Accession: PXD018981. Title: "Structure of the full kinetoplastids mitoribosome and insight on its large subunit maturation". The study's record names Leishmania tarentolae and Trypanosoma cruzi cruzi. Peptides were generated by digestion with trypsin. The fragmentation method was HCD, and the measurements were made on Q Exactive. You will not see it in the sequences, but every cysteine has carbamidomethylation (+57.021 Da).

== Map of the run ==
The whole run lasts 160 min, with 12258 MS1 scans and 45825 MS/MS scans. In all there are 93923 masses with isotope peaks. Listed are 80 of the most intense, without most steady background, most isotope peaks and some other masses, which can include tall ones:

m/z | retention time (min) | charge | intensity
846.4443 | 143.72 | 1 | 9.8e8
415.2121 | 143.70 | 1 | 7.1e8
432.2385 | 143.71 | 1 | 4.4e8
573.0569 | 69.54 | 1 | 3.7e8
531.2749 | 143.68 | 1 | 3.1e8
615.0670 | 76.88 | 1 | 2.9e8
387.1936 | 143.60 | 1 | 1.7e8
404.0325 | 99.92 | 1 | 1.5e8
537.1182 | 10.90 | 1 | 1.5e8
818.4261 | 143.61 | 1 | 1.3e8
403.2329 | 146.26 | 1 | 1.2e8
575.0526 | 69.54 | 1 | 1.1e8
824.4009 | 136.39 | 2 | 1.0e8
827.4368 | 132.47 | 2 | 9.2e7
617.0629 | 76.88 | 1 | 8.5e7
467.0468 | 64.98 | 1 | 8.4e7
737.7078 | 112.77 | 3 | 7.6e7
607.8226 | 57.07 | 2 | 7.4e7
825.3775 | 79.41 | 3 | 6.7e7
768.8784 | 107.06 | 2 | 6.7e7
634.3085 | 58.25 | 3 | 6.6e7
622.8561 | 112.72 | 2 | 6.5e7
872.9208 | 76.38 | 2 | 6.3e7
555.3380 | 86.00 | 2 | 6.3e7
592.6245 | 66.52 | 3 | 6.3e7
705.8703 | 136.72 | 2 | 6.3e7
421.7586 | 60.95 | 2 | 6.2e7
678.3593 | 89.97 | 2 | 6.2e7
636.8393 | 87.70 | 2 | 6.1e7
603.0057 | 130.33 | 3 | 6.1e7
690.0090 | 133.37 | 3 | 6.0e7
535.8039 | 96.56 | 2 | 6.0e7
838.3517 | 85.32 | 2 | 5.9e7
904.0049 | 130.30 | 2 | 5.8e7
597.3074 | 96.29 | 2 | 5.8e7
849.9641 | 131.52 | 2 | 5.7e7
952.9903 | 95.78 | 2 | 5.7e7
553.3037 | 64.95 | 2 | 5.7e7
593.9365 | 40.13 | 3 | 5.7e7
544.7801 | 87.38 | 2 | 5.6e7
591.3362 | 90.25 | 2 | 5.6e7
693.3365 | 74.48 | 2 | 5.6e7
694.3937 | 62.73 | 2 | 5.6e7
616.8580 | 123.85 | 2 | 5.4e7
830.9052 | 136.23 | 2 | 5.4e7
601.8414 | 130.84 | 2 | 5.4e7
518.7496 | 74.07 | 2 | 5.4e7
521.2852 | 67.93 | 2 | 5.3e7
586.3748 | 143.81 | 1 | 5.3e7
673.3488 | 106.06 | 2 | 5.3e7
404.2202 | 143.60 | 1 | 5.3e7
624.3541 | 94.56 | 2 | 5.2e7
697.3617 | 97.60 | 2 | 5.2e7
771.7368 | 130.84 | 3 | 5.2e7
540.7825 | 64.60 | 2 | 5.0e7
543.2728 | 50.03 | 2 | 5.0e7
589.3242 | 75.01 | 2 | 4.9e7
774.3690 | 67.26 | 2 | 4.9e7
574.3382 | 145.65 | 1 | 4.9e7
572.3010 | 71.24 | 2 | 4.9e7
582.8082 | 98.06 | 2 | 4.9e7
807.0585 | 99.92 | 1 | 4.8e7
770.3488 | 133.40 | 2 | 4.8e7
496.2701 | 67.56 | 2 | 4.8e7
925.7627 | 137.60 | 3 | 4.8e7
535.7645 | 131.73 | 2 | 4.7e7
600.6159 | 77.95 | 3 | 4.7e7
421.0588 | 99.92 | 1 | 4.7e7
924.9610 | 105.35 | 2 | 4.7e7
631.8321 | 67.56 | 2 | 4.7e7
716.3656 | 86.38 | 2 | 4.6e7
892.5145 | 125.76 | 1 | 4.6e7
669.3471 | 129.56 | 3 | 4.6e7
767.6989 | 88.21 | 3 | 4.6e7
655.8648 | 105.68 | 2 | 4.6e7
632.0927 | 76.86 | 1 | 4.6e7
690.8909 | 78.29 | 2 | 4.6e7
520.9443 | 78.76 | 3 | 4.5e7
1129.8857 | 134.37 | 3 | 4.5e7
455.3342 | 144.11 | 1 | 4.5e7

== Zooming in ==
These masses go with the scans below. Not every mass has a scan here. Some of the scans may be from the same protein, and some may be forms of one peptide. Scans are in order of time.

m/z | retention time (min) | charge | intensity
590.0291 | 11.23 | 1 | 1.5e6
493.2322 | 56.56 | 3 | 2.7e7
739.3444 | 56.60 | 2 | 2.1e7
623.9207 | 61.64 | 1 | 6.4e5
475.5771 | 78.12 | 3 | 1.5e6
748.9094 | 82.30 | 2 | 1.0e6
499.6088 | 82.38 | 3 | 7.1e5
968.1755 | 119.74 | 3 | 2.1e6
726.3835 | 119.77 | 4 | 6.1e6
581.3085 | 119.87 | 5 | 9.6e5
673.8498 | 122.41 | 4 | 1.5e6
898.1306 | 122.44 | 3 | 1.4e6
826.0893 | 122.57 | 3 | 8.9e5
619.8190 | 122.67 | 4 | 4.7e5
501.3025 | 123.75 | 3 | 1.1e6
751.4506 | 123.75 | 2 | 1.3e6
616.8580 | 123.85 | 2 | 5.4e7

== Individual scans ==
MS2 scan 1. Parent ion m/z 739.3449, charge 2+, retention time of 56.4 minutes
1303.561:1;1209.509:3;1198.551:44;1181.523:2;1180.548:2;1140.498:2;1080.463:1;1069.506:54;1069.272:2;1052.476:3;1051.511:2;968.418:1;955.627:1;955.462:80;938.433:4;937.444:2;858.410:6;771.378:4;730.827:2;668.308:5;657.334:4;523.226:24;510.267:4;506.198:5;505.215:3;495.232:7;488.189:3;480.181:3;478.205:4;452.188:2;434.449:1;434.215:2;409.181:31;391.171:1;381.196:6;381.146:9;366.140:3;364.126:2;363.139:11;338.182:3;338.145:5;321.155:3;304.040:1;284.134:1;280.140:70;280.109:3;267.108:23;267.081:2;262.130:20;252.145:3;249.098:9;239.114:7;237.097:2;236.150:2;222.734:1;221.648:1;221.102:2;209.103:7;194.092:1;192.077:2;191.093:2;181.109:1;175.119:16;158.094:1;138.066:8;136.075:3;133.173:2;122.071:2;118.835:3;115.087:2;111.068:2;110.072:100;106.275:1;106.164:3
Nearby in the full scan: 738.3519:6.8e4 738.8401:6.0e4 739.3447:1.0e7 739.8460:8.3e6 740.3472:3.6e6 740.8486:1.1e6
Proposed peptides:
1) AAHENPSNFTAYR - 0.99
From: Uncharacterized protein (LtaPh_0801200, A0A640KAH6)
Labelled peaks: 110.072 [Imm-H], 115.087 [a2+], 136.075 [Imm-Y], 158.094 [y1-NH3+], 175.119 [y1+], 181.109 [internal AH-CO], 209.103 [internal AH], 239.114 [internal HE-CO], 249.098 [internal HE-H2O], 252.145 [a3+], 262.130 [b3-H2O+], 267.108 [internal HE], 280.140 [b3+], 321.155 [y2-NH3+], 338.145 [internal AHE], 338.182 [y2+], 391.171 [b4-H2O+], 409.181 [b4+], 452.188 [internal AHEN], 478.205 [internal HENP], 495.232 [a5+], 505.215 [b5-H2O+], 506.198 [b5-NH3+], 510.267 [y4+], 523.226 [b5+], 657.334 [y5+], 668.308 [y11++], 730.827 [precursor-NH3++], 771.378 [y6+], 858.410 [y7+], 937.444 [y8-H2O+], 938.433 [y8-NH3+], 955.462 [y8+], 968.418 [b9+], 1052.476 [y9-NH3+], 1069.506 [y9+], 1140.498 [b11+], 1180.548 [y10-H2O+], 1181.523 [y10-NH3+], 1198.551 [y10+], 1303.561 [b12+]

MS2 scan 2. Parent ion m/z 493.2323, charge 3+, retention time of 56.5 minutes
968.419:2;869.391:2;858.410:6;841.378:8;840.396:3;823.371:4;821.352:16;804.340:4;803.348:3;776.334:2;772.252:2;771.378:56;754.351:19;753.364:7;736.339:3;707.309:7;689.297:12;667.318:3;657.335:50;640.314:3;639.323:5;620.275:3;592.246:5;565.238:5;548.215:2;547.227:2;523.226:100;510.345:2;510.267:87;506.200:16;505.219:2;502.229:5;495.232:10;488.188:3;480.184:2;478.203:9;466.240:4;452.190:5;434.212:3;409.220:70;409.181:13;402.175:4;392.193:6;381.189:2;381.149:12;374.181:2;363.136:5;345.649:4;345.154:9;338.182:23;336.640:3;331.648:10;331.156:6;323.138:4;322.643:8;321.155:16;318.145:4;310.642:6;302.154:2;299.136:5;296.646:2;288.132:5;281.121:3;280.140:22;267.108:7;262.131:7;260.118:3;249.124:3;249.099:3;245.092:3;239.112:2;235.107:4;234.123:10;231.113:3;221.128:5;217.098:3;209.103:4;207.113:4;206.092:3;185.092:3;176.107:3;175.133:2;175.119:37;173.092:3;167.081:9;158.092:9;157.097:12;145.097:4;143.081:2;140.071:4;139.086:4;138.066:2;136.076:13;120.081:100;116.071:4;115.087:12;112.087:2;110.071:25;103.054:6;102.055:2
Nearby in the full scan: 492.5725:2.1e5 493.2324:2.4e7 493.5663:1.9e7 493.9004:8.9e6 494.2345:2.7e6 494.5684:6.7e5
Same neutral mass as scan 1, in a different charge state and at about the same time. The peaks in common include scan 1's b5+, b9+, y1+, y2+, y4+, y5+, y6+ and y7+.
Proposed peptides:
1) AAHENPSNFTAYR - 0.99
From: Uncharacterized protein (LtaPh_0801200, A0A640KAH6)
Labelled peaks: 102.055 [Imm-E], 110.071 [Imm-H], 112.087 [Imm-R-NH3], 115.087 [a2+], 120.081 [Imm-F], 136.076 [Imm-Y], 143.081 [b2+], 145.097 [internal TA-CO], 157.097 [internal PS-CO], 158.092 [y1-NH3+], 167.081 [internal PS-H2O], 173.092 [internal TA], 175.119 [y1+], 185.092 [internal PS], 207.113 [internal AY-CO], 209.103 [internal AH], 221.128 [internal FT-CO], 231.113 [internal FT-H2O], 235.107 [internal AY], 239.112 [internal HE-CO], 249.099 [internal HE-H2O], 249.124 [internal FT], 262.131 [b3-H2O+], 267.108 [internal HE], 280.140 [b3+], 299.136 [internal NPS], 310.642 [b6++], 321.155 [y2-NH3+], 338.182 [y2+], 345.154 [b7-H2O++], 345.649 [b7-NH3++], 381.149 [internal HEN], 381.189 [a4+], 392.193 [y3-NH3+], 402.175 [b8-H2O++], 409.181 [b4+], 409.220 [y3+], 452.190 [internal AHEN], 478.203 [internal HENP], 495.232 [a5+], 505.219 [b5-H2O+], 506.200 [b5-NH3+], 510.267 [y4+], 523.226 [b5+], 620.275 [b6+], 639.323 [y5-H2O+], 640.314 [y5-NH3+], 657.335 [y5+], 689.297 [b7-H2O+], 707.309 [b7+], 753.364 [y6-H2O+], 754.351 [y6-NH3+], 771.378 [y6+], 803.348 [b8-H2O+], 821.352 [b8+], 840.396 [y7-H2O+], 841.378 [y7-NH3+], 858.410 [y7+], 968.419 [b9+]

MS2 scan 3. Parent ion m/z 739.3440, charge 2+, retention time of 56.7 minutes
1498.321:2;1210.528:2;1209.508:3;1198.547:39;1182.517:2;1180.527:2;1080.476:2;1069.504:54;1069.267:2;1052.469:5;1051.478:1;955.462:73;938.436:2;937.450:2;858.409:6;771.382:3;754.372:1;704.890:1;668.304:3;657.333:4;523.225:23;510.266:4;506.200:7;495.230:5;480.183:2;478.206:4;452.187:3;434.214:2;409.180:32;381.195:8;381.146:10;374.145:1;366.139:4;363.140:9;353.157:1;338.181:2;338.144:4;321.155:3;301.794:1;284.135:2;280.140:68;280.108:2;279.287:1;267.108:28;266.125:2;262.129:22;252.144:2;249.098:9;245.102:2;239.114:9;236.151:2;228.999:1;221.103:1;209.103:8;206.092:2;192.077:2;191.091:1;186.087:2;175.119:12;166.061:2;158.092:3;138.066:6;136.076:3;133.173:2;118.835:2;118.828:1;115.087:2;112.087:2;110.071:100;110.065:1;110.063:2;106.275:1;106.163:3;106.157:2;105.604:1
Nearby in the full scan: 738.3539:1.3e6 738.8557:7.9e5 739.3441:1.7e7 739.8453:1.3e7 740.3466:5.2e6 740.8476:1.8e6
Same neutral mass as scan 2, at another charge and at about the same time. Shared peaks include scan 2's b4+, b5+, y1+, y2+, y4+, y5+, y6+ and y7+.
Proposed peptides:
1) AAHENPSNFTAYR - 0.99
From: Uncharacterized protein (LtaPh_0801200, A0A640KAH6)
Labelled peaks: 110.071 [Imm-H], 112.087 [Imm-R-NH3], 115.087 [a2+], 136.076 [Imm-Y], 158.092 [y1-NH3+], 175.119 [y1+], 209.103 [internal AH], 239.114 [internal HE-CO], 249.098 [internal HE-H2O], 252.144 [a3+], 262.129 [b3-H2O+], 267.108 [internal HE], 280.140 [b3+], 321.155 [y2-NH3+], 338.144 [internal AHE], 338.181 [y2+], 409.180 [b4+], 452.187 [internal AHEN], 478.206 [internal HENP], 495.230 [a5+], 506.200 [b5-NH3+], 510.266 [y4+], 523.225 [b5+], 657.333 [y5+], 668.304 [y11++], 771.382 [y6+], 858.409 [y7+], 937.450 [y8-H2O+], 938.436 [y8-NH3+], 955.462 [y8+], 1052.469 [y9-NH3+], 1069.504 [y9+], 1180.527 [y10-H2O+], 1198.547 [y10+]

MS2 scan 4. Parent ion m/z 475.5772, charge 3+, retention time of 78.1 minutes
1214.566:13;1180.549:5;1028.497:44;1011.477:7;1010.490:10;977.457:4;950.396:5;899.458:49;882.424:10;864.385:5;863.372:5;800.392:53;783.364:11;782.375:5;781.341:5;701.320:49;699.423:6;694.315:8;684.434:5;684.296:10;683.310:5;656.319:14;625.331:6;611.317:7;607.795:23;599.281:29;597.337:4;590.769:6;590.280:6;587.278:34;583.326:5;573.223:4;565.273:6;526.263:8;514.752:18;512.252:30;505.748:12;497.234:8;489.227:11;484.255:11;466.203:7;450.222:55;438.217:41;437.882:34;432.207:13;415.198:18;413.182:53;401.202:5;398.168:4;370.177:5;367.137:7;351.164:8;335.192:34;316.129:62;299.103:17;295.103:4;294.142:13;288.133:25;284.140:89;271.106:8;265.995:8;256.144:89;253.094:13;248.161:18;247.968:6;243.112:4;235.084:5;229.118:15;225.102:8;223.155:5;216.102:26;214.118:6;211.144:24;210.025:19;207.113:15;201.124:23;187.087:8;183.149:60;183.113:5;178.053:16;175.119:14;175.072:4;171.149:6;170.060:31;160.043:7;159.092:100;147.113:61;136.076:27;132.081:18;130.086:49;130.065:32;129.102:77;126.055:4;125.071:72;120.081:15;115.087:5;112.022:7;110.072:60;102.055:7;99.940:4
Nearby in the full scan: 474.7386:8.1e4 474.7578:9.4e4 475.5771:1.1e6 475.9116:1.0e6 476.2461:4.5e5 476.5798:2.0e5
Proposed peptides:
1) LPWEVVNHDSTK - 0.99
From: Uncharacterized protein (LtaPh_0801200, A0A640KAH6)
Labelled peaks: 102.055 [Imm-E], 110.072 [Imm-H], 129.102 [y1-H2O+], 130.086 [y1-NH3+], 147.113 [y1+], 159.092 [y3-H2O++], 183.149 [a2+], 201.124 [internal EV-CO], 211.144 [b2+], 214.118 [internal VN], 229.118 [internal EV], 248.161 [y2+], 253.094 [internal HD], 256.144 [internal PW-CO], 284.140 [internal PW], 288.133 [internal WE-CO], 294.142 [y5++], 316.129 [internal WE], 335.192 [y3+], 351.164 [y6++], 367.137 [internal NHD], 413.182 [internal PWE], 415.198 [internal WEV], 432.207 [y4-H2O+], 437.882 [y11+++], 438.217 [y11+++ 13C], 450.222 [y4+], 466.203 [internal VNHD], 505.748 [y9-H2O++], 512.252 [internal PWEV], 514.752 [y9++], 526.263 [b4+], 587.278 [y5+], 597.337 [a5+], 599.281 [y10-NH3++], 607.795 [y10++], 611.317 [internal PWEVV], 625.331 [b5+], 656.319 [y11++], 683.310 [y6-H2O+], 684.296 [y6-NH3+], 701.320 [y6+], 782.375 [y7-H2O+], 783.364 [y7-NH3+], 800.392 [y7+], 882.424 [y8-NH3+], 899.458 [y8+], 1010.490 [y9-H2O+], 1011.477 [y9-NH3+], 1028.497 [y9+], 1214.566 [y10+]

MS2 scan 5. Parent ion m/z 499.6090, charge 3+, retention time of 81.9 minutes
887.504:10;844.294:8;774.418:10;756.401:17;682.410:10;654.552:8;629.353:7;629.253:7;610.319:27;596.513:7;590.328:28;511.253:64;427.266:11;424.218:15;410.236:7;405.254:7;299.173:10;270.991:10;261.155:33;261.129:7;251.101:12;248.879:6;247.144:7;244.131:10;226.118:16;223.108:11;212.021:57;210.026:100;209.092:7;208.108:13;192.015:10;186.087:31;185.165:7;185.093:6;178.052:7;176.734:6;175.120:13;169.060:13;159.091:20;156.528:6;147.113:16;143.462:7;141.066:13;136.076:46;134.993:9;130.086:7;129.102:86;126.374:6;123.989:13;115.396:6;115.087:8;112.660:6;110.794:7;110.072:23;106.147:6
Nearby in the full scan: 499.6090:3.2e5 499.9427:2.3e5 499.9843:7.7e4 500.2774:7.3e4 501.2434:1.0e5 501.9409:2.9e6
Proposed peptides:
1) ANLKYPSLVSYNK - 0.99
From: Uncharacterized protein (LtaPh_0801200, A0A640KAH6)
Labelled peaks: 129.102 [y1-H2O+], 130.086 [y1-NH3+], 136.076 [Imm-Y], 147.113 [y1+], 169.060 [b2-NH3+], 186.087 [b2+], 244.131 [y2-NH3+], 261.155 [y2+], 299.173 [b3+], 410.236 [b4-NH3+], 424.218 [y3+], 427.266 [b4+], 511.253 [y4+], 590.328 [b5+], 610.319 [y5+], 756.401 [b7-H2O+], 774.418 [b7+], 887.504 [b8+]

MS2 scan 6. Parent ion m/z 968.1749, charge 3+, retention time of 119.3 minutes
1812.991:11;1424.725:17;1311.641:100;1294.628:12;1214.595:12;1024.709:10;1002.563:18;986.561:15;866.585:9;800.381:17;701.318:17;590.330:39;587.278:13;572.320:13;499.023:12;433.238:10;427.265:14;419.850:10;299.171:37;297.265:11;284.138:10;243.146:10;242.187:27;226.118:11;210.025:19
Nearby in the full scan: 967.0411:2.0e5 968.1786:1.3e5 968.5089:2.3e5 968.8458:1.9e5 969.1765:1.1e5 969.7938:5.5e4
Relative to scan 5, this peptide measures about 1405.70 Da heavier. Recurring here: that scan's b3+, b4+ and b5+.
Proposed peptides:
1) ANLKYPSLVSYNKLPWEVVNHDSTK - 0.90
From: Uncharacterized protein (LtaPh_0801200, A0A640KAH6)
Labelled peaks: 242.187 [internal LK], 243.146 [internal NK], 284.138 [internal PW], 299.171 [b3+], 427.265 [b4+], 572.320 [b5-H2O+], 587.278 [y5+], 590.330 [b5+], 701.318 [y6+], 800.381 [y7+], 986.561 [b9+], 1214.595 [y10+], 1294.628 [y11-NH3+], 1311.641 [y11+], 1424.725 [y12+]

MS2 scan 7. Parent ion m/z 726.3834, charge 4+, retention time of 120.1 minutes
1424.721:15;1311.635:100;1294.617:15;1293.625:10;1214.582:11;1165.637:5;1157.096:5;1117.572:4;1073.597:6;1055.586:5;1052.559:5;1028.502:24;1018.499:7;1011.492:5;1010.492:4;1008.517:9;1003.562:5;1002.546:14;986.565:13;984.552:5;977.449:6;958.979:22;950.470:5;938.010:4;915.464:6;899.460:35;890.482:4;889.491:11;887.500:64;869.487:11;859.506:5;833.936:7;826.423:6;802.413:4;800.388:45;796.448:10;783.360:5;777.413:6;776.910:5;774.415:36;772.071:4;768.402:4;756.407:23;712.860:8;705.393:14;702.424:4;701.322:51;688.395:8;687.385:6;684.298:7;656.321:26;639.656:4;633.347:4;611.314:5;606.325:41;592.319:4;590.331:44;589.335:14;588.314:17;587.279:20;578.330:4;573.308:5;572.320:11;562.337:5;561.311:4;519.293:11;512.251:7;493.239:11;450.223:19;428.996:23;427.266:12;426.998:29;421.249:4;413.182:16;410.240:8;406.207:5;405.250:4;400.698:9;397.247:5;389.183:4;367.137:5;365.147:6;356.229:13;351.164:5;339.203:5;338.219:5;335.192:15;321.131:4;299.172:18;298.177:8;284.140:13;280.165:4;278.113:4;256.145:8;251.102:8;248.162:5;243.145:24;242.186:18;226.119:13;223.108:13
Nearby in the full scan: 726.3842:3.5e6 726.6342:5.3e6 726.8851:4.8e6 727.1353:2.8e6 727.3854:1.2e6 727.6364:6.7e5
Same neutral mass as scan 6, at another charge. Recurring here: that scan's b5+, b9+, y5+, y6+, y7+, y10+, y11+ and y12+.
Proposed peptides:
1) ANLKYPSLVSYNKLPWEVVNHDSTK - 0.99
From: Uncharacterized protein (LtaPh_0801200, A0A640KAH6)
Labelled peaks: 223.108 [internal SY-CO], 242.186 [internal LK], 243.145 [internal NK], 248.162 [y2+], 251.102 [internal SY], 256.145 [internal PW-CO], 278.113 [internal YN], 280.165 [internal PSL-H2O], 284.140 [internal PW], 298.177 [internal PSL], 299.172 [b3+], 335.192 [y3+], 351.164 [y6++], 356.229 [internal NLK], 365.147 [internal SYN], 367.137 [internal NHD], 397.247 [internal PSLV], 400.698 [y7++], 405.250 [internal LKY], 406.207 [internal YNK], 410.240 [b4-NH3+], 413.182 [internal PWE], 427.266 [b4+], 450.223 [y4+], 493.239 [internal SYNK], 512.251 [internal PWEV], 519.293 [internal NLKY], 562.337 [a5+], 572.320 [b5-H2O+], 573.308 [b5-NH3+], 587.279 [y5+], 590.331 [b5+], 639.656 [y16+++], 656.321 [y11++], 684.298 [y6-NH3+], 687.385 [b6+], 701.322 [y6+], 712.860 [y12++], 756.407 [b7-H2O+], 768.402 [y13-NH3++], 774.415 [b7+], 776.910 [y13++], 777.413 [y13++ 13C], 783.360 [y7-NH3+], 796.448 [b14++], 800.388 [y7+], 833.936 [y14++], 859.506 [a8+], 869.487 [b8-H2O+], 887.500 [b8+], 899.460 [y8+], 915.464 [y15++], 938.010 [b16++], 950.470 [y16-NH3++], 958.979 [y16++], 986.565 [b9+], 1002.546 [b17++], 1008.517 [y17++], 1010.492 [y9-H2O+], 1011.492 [y9-H2O+ 13C], 1028.502 [y9+], 1055.586 [b10-H2O+], 1073.597 [b10+], 1157.096 [y20++], 1214.582 [y10+], 1293.625 [y11-H2O+], 1294.617 [y11-NH3+], 1311.635 [y11+], 1424.721 [y12+]

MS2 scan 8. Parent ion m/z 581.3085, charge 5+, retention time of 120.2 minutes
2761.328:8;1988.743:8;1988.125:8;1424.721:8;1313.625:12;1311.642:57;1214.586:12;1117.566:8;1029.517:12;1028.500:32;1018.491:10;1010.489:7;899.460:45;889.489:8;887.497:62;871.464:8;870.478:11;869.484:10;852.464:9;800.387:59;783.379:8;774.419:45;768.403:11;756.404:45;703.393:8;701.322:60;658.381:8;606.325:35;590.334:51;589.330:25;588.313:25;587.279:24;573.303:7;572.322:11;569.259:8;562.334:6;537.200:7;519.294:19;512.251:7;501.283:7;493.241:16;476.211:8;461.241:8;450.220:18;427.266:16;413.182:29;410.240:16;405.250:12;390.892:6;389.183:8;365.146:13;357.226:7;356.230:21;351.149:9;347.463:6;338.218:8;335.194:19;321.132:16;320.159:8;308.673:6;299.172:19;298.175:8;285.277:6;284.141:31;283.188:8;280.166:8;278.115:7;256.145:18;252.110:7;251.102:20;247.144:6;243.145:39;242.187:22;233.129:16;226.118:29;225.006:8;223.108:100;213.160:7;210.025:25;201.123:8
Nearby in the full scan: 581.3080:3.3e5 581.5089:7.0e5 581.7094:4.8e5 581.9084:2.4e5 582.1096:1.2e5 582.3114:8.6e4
The same neutral mass as scan 7, in a different charge state and at about the same time. Shared peaks include scan 7's y5+, y6+, y7+, y8+, y9+, y10+, y11+ and y12+.
Proposed peptides:
1) ANLKYPSLVSYNKLPWEVVNHDSTK - 0.99
From: Uncharacterized protein (LtaPh_0801200, A0A640KAH6)
Labelled peaks: 201.123 [internal SL], 213.160 [internal LV], 223.108 [internal SY-CO], 242.187 [internal LK], 243.145 [internal NK], 251.102 [internal SY], 252.110 [internal NH], 256.145 [internal PW-CO], 278.115 [internal YN], 280.166 [internal PSL-H2O], 284.141 [internal PW], 298.175 [internal PSL], 299.172 [b3+], 335.194 [y3+], 356.230 [internal NLK], 365.146 [internal SYN], 405.250 [internal LKY], 410.240 [b4-NH3+], 413.182 [internal PWE], 427.266 [b4+], 450.220 [y4+], 461.241 [internal YPSL], 493.241 [internal SYNK], 512.251 [internal PWEV], 519.294 [internal NLKY], 562.334 [a5+], 569.259 [y5-H2O+], 572.322 [b5-H2O+], 573.303 [b5-NH3+], 587.279 [y5+], 590.334 [b5+], 701.322 [y6+], 756.404 [b7-H2O+], 768.403 [y13-NH3++], 774.419 [b7+], 800.387 [y7+], 869.484 [b8-H2O+], 870.478 [b8-NH3+], 887.497 [b8+], 899.460 [y8+], 1010.489 [y9-H2O+], 1028.500 [y9+], 1214.586 [y10+], 1311.642 [y11+], 1424.721 [y12+]

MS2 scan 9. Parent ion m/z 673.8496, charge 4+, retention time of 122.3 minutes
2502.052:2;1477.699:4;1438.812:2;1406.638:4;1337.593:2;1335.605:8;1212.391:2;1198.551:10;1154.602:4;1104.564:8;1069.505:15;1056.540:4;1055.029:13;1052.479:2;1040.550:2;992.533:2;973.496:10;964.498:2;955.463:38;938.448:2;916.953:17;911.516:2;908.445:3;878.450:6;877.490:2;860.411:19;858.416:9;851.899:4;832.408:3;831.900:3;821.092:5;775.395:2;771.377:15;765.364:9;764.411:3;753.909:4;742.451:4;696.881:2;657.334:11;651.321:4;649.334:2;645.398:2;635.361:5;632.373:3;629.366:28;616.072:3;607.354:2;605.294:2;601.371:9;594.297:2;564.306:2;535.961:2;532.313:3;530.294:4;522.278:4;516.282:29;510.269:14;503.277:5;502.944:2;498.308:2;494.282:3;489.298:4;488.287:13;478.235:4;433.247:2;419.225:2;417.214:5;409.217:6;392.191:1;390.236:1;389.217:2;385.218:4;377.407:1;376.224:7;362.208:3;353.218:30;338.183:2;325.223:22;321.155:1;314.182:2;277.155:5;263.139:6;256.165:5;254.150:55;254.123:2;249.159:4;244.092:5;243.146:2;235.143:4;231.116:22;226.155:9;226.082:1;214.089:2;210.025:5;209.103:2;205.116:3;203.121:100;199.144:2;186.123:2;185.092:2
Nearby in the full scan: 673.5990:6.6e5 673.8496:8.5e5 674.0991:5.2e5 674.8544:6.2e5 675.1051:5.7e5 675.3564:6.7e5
Proposed peptides:
1) VMPGVVYLIGGKAAHENPSNFTAYR via the M+1 peak - 0.99
From: Uncharacterized protein (LtaPh_0801200, A0A640KAH6)
Labelled peaks: 185.092 [internal PS], 186.123 [internal GK], 199.144 [internal VV], 203.121 [a2+], 205.116 [y3++], 209.103 [internal AH], 226.082 [internal EN-H2O], 231.116 [b2+], 235.143 [internal VY-CO], 243.146 [internal GGK], 244.092 [internal EN], 249.159 [internal YL-CO], 254.150 [internal PGV], 256.165 [internal GVV], 263.139 [internal VY], 277.155 [internal YL], 314.182 [internal GGKA], 321.155 [y2-NH3+], 338.183 [y2+], 353.218 [internal PGVV], 362.208 [internal VVY], 376.224 [internal VYL], 390.236 [internal YLI], 392.191 [y3-NH3+], 409.217 [y3+], 419.225 [internal GVVY], 478.235 [y8++], 510.269 [y4+], 516.282 [internal PGVVY], 616.072 [y23++++], 629.366 [internal PGVVYL], 649.334 [y18+++], 657.334 [y5+], 771.377 [y6+], 821.092 [y23+++], 831.900 [y15++], 832.408 [y15++ 13C], 851.899 [y16-NH3++], 858.416 [y7+], 860.411 [y16++], 908.445 [y17-NH3++], 916.953 [y17++], 955.463 [y8+], 964.498 [y18-H2O++], 973.496 [y18++], 1052.479 [y9-NH3+], 1055.029 [y19++], 1069.505 [y9+], 1104.564 [y20++], 1198.551 [y10+], 1335.605 [y11+], 1406.638 [y12+]

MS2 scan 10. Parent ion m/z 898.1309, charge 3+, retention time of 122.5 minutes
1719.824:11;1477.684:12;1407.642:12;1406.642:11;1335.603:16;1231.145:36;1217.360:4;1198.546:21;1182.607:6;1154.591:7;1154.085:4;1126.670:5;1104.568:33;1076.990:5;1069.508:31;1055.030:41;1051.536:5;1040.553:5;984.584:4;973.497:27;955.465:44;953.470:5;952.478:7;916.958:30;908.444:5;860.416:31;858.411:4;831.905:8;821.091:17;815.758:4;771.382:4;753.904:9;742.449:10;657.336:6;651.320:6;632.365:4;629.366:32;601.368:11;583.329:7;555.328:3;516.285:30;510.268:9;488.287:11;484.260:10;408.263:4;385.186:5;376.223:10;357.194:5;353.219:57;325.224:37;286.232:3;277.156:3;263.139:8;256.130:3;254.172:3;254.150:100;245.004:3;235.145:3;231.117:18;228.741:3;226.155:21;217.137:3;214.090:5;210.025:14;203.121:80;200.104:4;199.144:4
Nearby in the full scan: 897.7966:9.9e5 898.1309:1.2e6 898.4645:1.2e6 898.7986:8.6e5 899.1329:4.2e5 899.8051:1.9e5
Proposed peptides:
1) VMPGVVYLIGGKAAHENPSNFTAYR via the M+1 peak - 0.99
From: Uncharacterized protein (LtaPh_0801200, A0A640KAH6)
Labelled peaks: 199.144 [internal VV], 203.121 [a2+], 231.117 [b2+], 235.145 [internal VY-CO], 254.150 [internal PGV], 263.139 [internal VY], 277.156 [internal YL], 353.219 [internal PGVV], 376.223 [internal VYL], 484.260 [b5+], 510.268 [y4+], 516.285 [internal PGVVY], 583.329 [b6+], 629.366 [internal PGVVYL], 657.336 [y5+], 771.382 [y6+], 821.091 [y23+++], 831.905 [y15++], 858.411 [y7+], 860.416 [y16++], 908.444 [y17-NH3++], 916.958 [y17++], 955.465 [y8+], 973.497 [y18++], 1055.030 [y19++], 1069.508 [y9+], 1104.568 [y20++], 1182.607 [y22++], 1198.546 [y10+], 1231.145 [y23++], 1335.603 [y11+], 1406.642 [y12+], 1407.642 [y12+ 13C], 1477.684 [y13+], 1719.824 [y16+]

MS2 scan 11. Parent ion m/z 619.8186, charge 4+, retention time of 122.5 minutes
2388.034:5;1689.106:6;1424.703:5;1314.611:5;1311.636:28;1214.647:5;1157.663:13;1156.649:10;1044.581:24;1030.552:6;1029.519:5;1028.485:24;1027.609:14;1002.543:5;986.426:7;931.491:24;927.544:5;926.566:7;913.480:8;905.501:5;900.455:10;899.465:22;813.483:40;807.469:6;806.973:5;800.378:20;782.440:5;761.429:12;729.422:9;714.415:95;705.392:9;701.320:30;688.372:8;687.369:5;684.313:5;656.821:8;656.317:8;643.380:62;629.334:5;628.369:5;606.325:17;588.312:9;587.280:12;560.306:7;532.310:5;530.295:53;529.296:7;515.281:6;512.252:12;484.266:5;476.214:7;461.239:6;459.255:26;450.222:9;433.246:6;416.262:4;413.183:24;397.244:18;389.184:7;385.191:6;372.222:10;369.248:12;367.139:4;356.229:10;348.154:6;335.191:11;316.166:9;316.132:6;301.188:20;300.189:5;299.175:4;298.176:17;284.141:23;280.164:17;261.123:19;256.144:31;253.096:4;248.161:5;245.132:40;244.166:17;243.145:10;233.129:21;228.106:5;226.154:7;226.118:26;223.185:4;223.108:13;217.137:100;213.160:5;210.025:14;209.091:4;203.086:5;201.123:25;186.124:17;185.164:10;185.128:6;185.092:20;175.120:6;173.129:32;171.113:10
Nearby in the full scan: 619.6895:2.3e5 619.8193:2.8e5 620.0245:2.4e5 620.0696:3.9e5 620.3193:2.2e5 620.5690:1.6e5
Compared with scan 6, this peptide measures about 426.26 Da lighter. The peaks in common include that scan's y5+, y6+, y7+, y11+ and y12+. Moved by the same mass: scan 6's b9+ to 560.306 (b5+ here).
Proposed peptides:
1) YPSLVSYNKLPWEVVNHDSTK - 0.99
From: Uncharacterized protein (LtaPh_0801200, A0A640KAH6)
Labelled peaks: 233.129 [a2+], 248.161 [y2+], 261.123 [b2+], 335.191 [y3+], 348.154 [b3+], 433.246 [a4+], 450.222 [y4+], 461.239 [b4+], 532.310 [a5+], 560.306 [b5+], 587.280 [y5+], 629.334 [b6-H2O+], 656.317 [y11++], 656.821 [y11++ 13C], 701.320 [y6+], 800.378 [y7+], 899.465 [y8+], 1028.485 [y9+], 1311.636 [y11+], 1424.703 [y12+]

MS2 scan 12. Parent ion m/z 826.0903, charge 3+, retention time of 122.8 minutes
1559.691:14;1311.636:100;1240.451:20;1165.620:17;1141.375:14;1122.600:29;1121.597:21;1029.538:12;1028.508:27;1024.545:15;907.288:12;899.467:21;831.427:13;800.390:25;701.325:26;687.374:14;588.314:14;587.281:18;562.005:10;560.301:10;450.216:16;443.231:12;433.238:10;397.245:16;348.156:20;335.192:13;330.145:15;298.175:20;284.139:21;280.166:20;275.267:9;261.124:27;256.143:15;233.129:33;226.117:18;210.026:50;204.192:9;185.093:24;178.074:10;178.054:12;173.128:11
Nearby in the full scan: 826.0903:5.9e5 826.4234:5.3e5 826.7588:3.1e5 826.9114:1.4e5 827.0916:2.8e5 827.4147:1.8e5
The same neutral mass as scan 11, in a different charge state and at about the same time. Shared peaks include that scan's y3+, y4+, y5+, y6+, y7+, y8+, y9+ and y11+.
Proposed peptides:
1) YPSLVSYNKLPWEVVNHDSTK - 0.99
From: Uncharacterized protein (LtaPh_0801200, A0A640KAH6)
Labelled peaks: 185.093 [internal PS], 233.129 [a2+], 256.143 [internal PW-CO], 261.124 [b2+], 280.166 [internal PSL-H2O], 284.139 [internal PW], 298.175 [internal PSL], 330.145 [b3-H2O+], 335.192 [y3+], 348.156 [b3+], 397.245 [internal PSLV], 443.231 [b4-H2O+], 450.216 [y4+], 560.301 [b5+], 587.281 [y5+], 701.325 [y6+], 800.390 [y7+], 899.467 [y8+], 1028.508 [y9+], 1165.620 [b10+], 1311.636 [y11+]

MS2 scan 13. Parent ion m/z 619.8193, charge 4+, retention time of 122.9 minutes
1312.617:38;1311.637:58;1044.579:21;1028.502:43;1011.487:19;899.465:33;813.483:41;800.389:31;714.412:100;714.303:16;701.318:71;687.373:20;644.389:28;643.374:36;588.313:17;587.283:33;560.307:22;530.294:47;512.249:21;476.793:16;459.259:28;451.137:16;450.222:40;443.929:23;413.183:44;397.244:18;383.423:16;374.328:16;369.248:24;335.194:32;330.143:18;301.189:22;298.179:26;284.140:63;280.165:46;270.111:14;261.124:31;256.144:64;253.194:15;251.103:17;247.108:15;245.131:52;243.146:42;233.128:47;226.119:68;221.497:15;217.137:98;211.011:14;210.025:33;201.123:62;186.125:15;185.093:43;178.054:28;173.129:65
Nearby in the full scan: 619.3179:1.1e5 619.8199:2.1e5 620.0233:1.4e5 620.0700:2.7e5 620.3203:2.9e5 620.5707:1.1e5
Same neutral mass as scan 12, at another charge and at about the same time. Recurring here: scan 12's y3+, y4+, y5+, y6+, y7+, y8+, y9+ and y11+.
Proposed peptides:
1) YPSLVSYNKLPWEVVNHDSTK - 0.99
From: Uncharacterized protein (LtaPh_0801200, A0A640KAH6)
Labelled peaks: 233.128 [a2+], 261.124 [b2+], 280.165 [internal PSL-H2O], 298.179 [internal PSL], 330.143 [b3-H2O+], 335.194 [y3+], 397.244 [internal PSLV], 413.183 [internal PWE], 450.222 [y4+], 512.249 [internal PWEV], 560.307 [b5+], 587.283 [y5+], 701.318 [y6+], 800.389 [y7+], 899.465 [y8+], 1011.487 [y9-NH3+], 1028.502 [y9+], 1311.637 [y11+]

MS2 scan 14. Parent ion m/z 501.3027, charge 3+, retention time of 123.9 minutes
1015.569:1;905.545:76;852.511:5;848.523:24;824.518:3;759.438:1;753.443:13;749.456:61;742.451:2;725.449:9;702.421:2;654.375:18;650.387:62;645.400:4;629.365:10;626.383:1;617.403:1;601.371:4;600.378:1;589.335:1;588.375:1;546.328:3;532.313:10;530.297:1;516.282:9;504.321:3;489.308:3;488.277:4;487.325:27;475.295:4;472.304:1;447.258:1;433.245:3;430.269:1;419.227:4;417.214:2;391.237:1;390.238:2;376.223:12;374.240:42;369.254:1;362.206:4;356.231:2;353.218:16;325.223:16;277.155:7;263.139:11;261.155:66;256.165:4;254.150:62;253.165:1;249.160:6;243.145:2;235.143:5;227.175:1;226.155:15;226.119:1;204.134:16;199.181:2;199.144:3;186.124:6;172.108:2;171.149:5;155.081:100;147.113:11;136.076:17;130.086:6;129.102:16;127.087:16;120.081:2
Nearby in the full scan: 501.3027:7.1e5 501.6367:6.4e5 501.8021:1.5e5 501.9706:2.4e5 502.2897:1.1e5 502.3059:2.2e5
Proposed peptides:
1) LRVMPGVVYLIGGK - 0.99
From: Uncharacterized protein (LtaPh_0801200, A0A640KAH6)
Labelled peaks: 127.087 [b2-NH3++], 129.102 [y1-H2O+], 130.086 [y1-NH3+], 136.076 [Imm-Y], 147.113 [y1+], 155.081 [internal PG], 171.149 [internal VV-CO], 186.124 [y2-H2O+], 199.144 [internal VV], 199.181 [internal LI-CO], 204.134 [y2+], 227.175 [internal LI], 235.143 [internal VY-CO], 243.145 [y3-H2O+], 249.160 [internal YL-CO], 253.165 [b2-NH3+], 254.150 [internal PGV], 256.165 [internal GVV], 261.155 [y3+], 263.139 [internal VY], 277.155 [internal YL], 353.218 [internal PGVV], 356.231 [y4-H2O+], 362.206 [internal VVY], 374.240 [y4+], 376.223 [internal VYL], 390.238 [internal YLI], 419.227 [internal GVVY], 447.258 [internal YLIG], 487.325 [y5+], 489.308 [internal VYLI], 516.282 [internal PGVVY], 626.383 [a6+], 629.365 [internal PGVVYL], 650.387 [y6+], 654.375 [b6+], 725.449 [a7+], 749.456 [y7+], 753.443 [b7+], 824.518 [a8+], 848.523 [y8+], 852.511 [b8+], 905.545 [y9+], 1015.569 [b9+]

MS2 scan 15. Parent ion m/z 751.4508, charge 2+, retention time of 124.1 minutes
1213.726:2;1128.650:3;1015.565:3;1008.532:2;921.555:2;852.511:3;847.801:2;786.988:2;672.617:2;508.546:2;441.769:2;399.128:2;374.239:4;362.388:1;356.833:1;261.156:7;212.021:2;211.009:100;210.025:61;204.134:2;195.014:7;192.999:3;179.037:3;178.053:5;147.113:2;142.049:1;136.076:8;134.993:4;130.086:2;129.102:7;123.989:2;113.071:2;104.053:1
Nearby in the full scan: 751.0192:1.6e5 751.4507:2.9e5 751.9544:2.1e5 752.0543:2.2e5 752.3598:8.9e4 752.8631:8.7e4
The same neutral mass as scan 14, at another charge and at about the same time. Shared peaks include that scan's b8+, b9+, y1+, y2+, y3+ and y4+.
Proposed peptides:
1) LRVMPGVVYLIGGK - 0.90
From: Uncharacterized protein (LtaPh_0801200, A0A640KAH6)
Labelled peaks: 104.053 [Imm-M], 129.102 [y1-H2O+], 130.086 [y1-NH3+], 136.076 [Imm-Y], 147.113 [y1+], 204.134 [y2+], 261.156 [y3+], 374.239 [y4+], 852.511 [b8+], 1015.565 [b9+], 1128.650 [b10+]

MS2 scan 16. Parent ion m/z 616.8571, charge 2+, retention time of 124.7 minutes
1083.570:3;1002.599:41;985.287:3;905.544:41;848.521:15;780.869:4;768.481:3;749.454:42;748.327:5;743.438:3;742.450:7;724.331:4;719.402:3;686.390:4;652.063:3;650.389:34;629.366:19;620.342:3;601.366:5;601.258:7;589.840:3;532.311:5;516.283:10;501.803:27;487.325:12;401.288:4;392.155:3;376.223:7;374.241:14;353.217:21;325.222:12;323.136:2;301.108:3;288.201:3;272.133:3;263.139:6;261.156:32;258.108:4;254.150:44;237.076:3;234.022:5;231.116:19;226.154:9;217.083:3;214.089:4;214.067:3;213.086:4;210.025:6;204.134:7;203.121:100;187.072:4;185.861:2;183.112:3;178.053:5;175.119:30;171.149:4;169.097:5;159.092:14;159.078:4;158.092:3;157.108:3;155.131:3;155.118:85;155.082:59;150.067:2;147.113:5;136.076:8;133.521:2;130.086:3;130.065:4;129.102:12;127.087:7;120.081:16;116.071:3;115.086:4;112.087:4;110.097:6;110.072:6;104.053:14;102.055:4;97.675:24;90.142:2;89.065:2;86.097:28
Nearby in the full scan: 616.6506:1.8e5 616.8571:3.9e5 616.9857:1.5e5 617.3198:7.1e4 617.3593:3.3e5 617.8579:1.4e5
Relative to scan 14, this peptide measures about 269.19 Da lighter. The peaks in common include that scan's y2+, y3+, y4+, y5+, y6+, y7+, y8+ and y9+.
Proposed peptides:
1) VMPGVVYLIGGK - 0.99
From: Uncharacterized protein (LtaPh_0801200, A0A640KAH6)
Labelled peaks: 86.097 [Imm-L/I], 104.053 [Imm-M], 127.087 [internal PG-CO], 129.102 [y1-H2O+], 130.086 [y1-NH3+], 136.076 [Imm-Y], 147.113 [y1+], 155.082 [internal PG], 203.121 [a2+], 204.134 [y2+], 231.116 [b2+], 254.150 [internal PGV], 261.156 [y3+], 263.139 [internal VY], 353.217 [internal PGVV], 374.241 [y4+], 376.223 [internal VYL], 487.325 [y5+], 501.803 [y10++], 516.283 [internal PGVVY], 629.366 [internal PGVVYL], 650.389 [y6+], 749.454 [y7+], 848.521 [y8+], 905.544 [y9+], 1002.599 [y10+]

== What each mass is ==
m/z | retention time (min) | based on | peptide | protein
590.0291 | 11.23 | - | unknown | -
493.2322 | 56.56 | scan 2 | AAHENPSNFTAYR | Uncharacterized protein (A0A640KAH6)
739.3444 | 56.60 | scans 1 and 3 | AAHENPSNFTAYR | Uncharacterized protein (A0A640KAH6)
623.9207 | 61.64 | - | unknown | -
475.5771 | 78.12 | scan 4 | LPWEVVNHDSTK | Uncharacterized protein (A0A640KAH6)
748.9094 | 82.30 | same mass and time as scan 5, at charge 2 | ANLKYPSLVSYNK | Uncharacterized protein (A0A640KAH6)
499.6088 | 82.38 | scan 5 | ANLKYPSLVSYNK | Uncharacterized protein (A0A640KAH6)
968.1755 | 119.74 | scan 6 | ANLKYPSLVSYNKLPWEVVNHDSTK | Uncharacterized protein (A0A640KAH6)
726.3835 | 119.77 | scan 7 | ANLKYPSLVSYNKLPWEVVNHDSTK | Uncharacterized protein (A0A640KAH6)
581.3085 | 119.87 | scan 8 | ANLKYPSLVSYNKLPWEVVNHDSTK | Uncharacterized protein (A0A640KAH6)
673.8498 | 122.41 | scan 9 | VMPGVVYLIGGKAAHENPSNFTAYR via the M+1 peak | Uncharacterized protein (A0A640KAH6)
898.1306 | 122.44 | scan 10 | VMPGVVYLIGGKAAHENPSNFTAYR via the M+1 peak | Uncharacterized protein (A0A640KAH6)
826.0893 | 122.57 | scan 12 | YPSLVSYNKLPWEVVNHDSTK | Uncharacterized protein (A0A640KAH6)
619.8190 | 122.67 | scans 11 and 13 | YPSLVSYNKLPWEVVNHDSTK | Uncharacterized protein (A0A640KAH6)
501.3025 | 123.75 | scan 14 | LRVMPGVVYLIGGK | Uncharacterized protein (A0A640KAH6)
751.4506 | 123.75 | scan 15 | LRVMPGVVYLIGGK | Uncharacterized protein (A0A640KAH6)
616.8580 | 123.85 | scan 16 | VMPGVVYLIGGK | Uncharacterized protein (A0A640KAH6)

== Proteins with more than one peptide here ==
- Scans 1, 2, 3, 4, 5, 6, 7, 8, 9, 10, 11, 12, 13, 14, 15 and 16: 8 peptides of Uncharacterized protein (LtaPh_0801200, A0A640KAH6). These scans cover residues 15-39 and 77-103 of its 269 residues.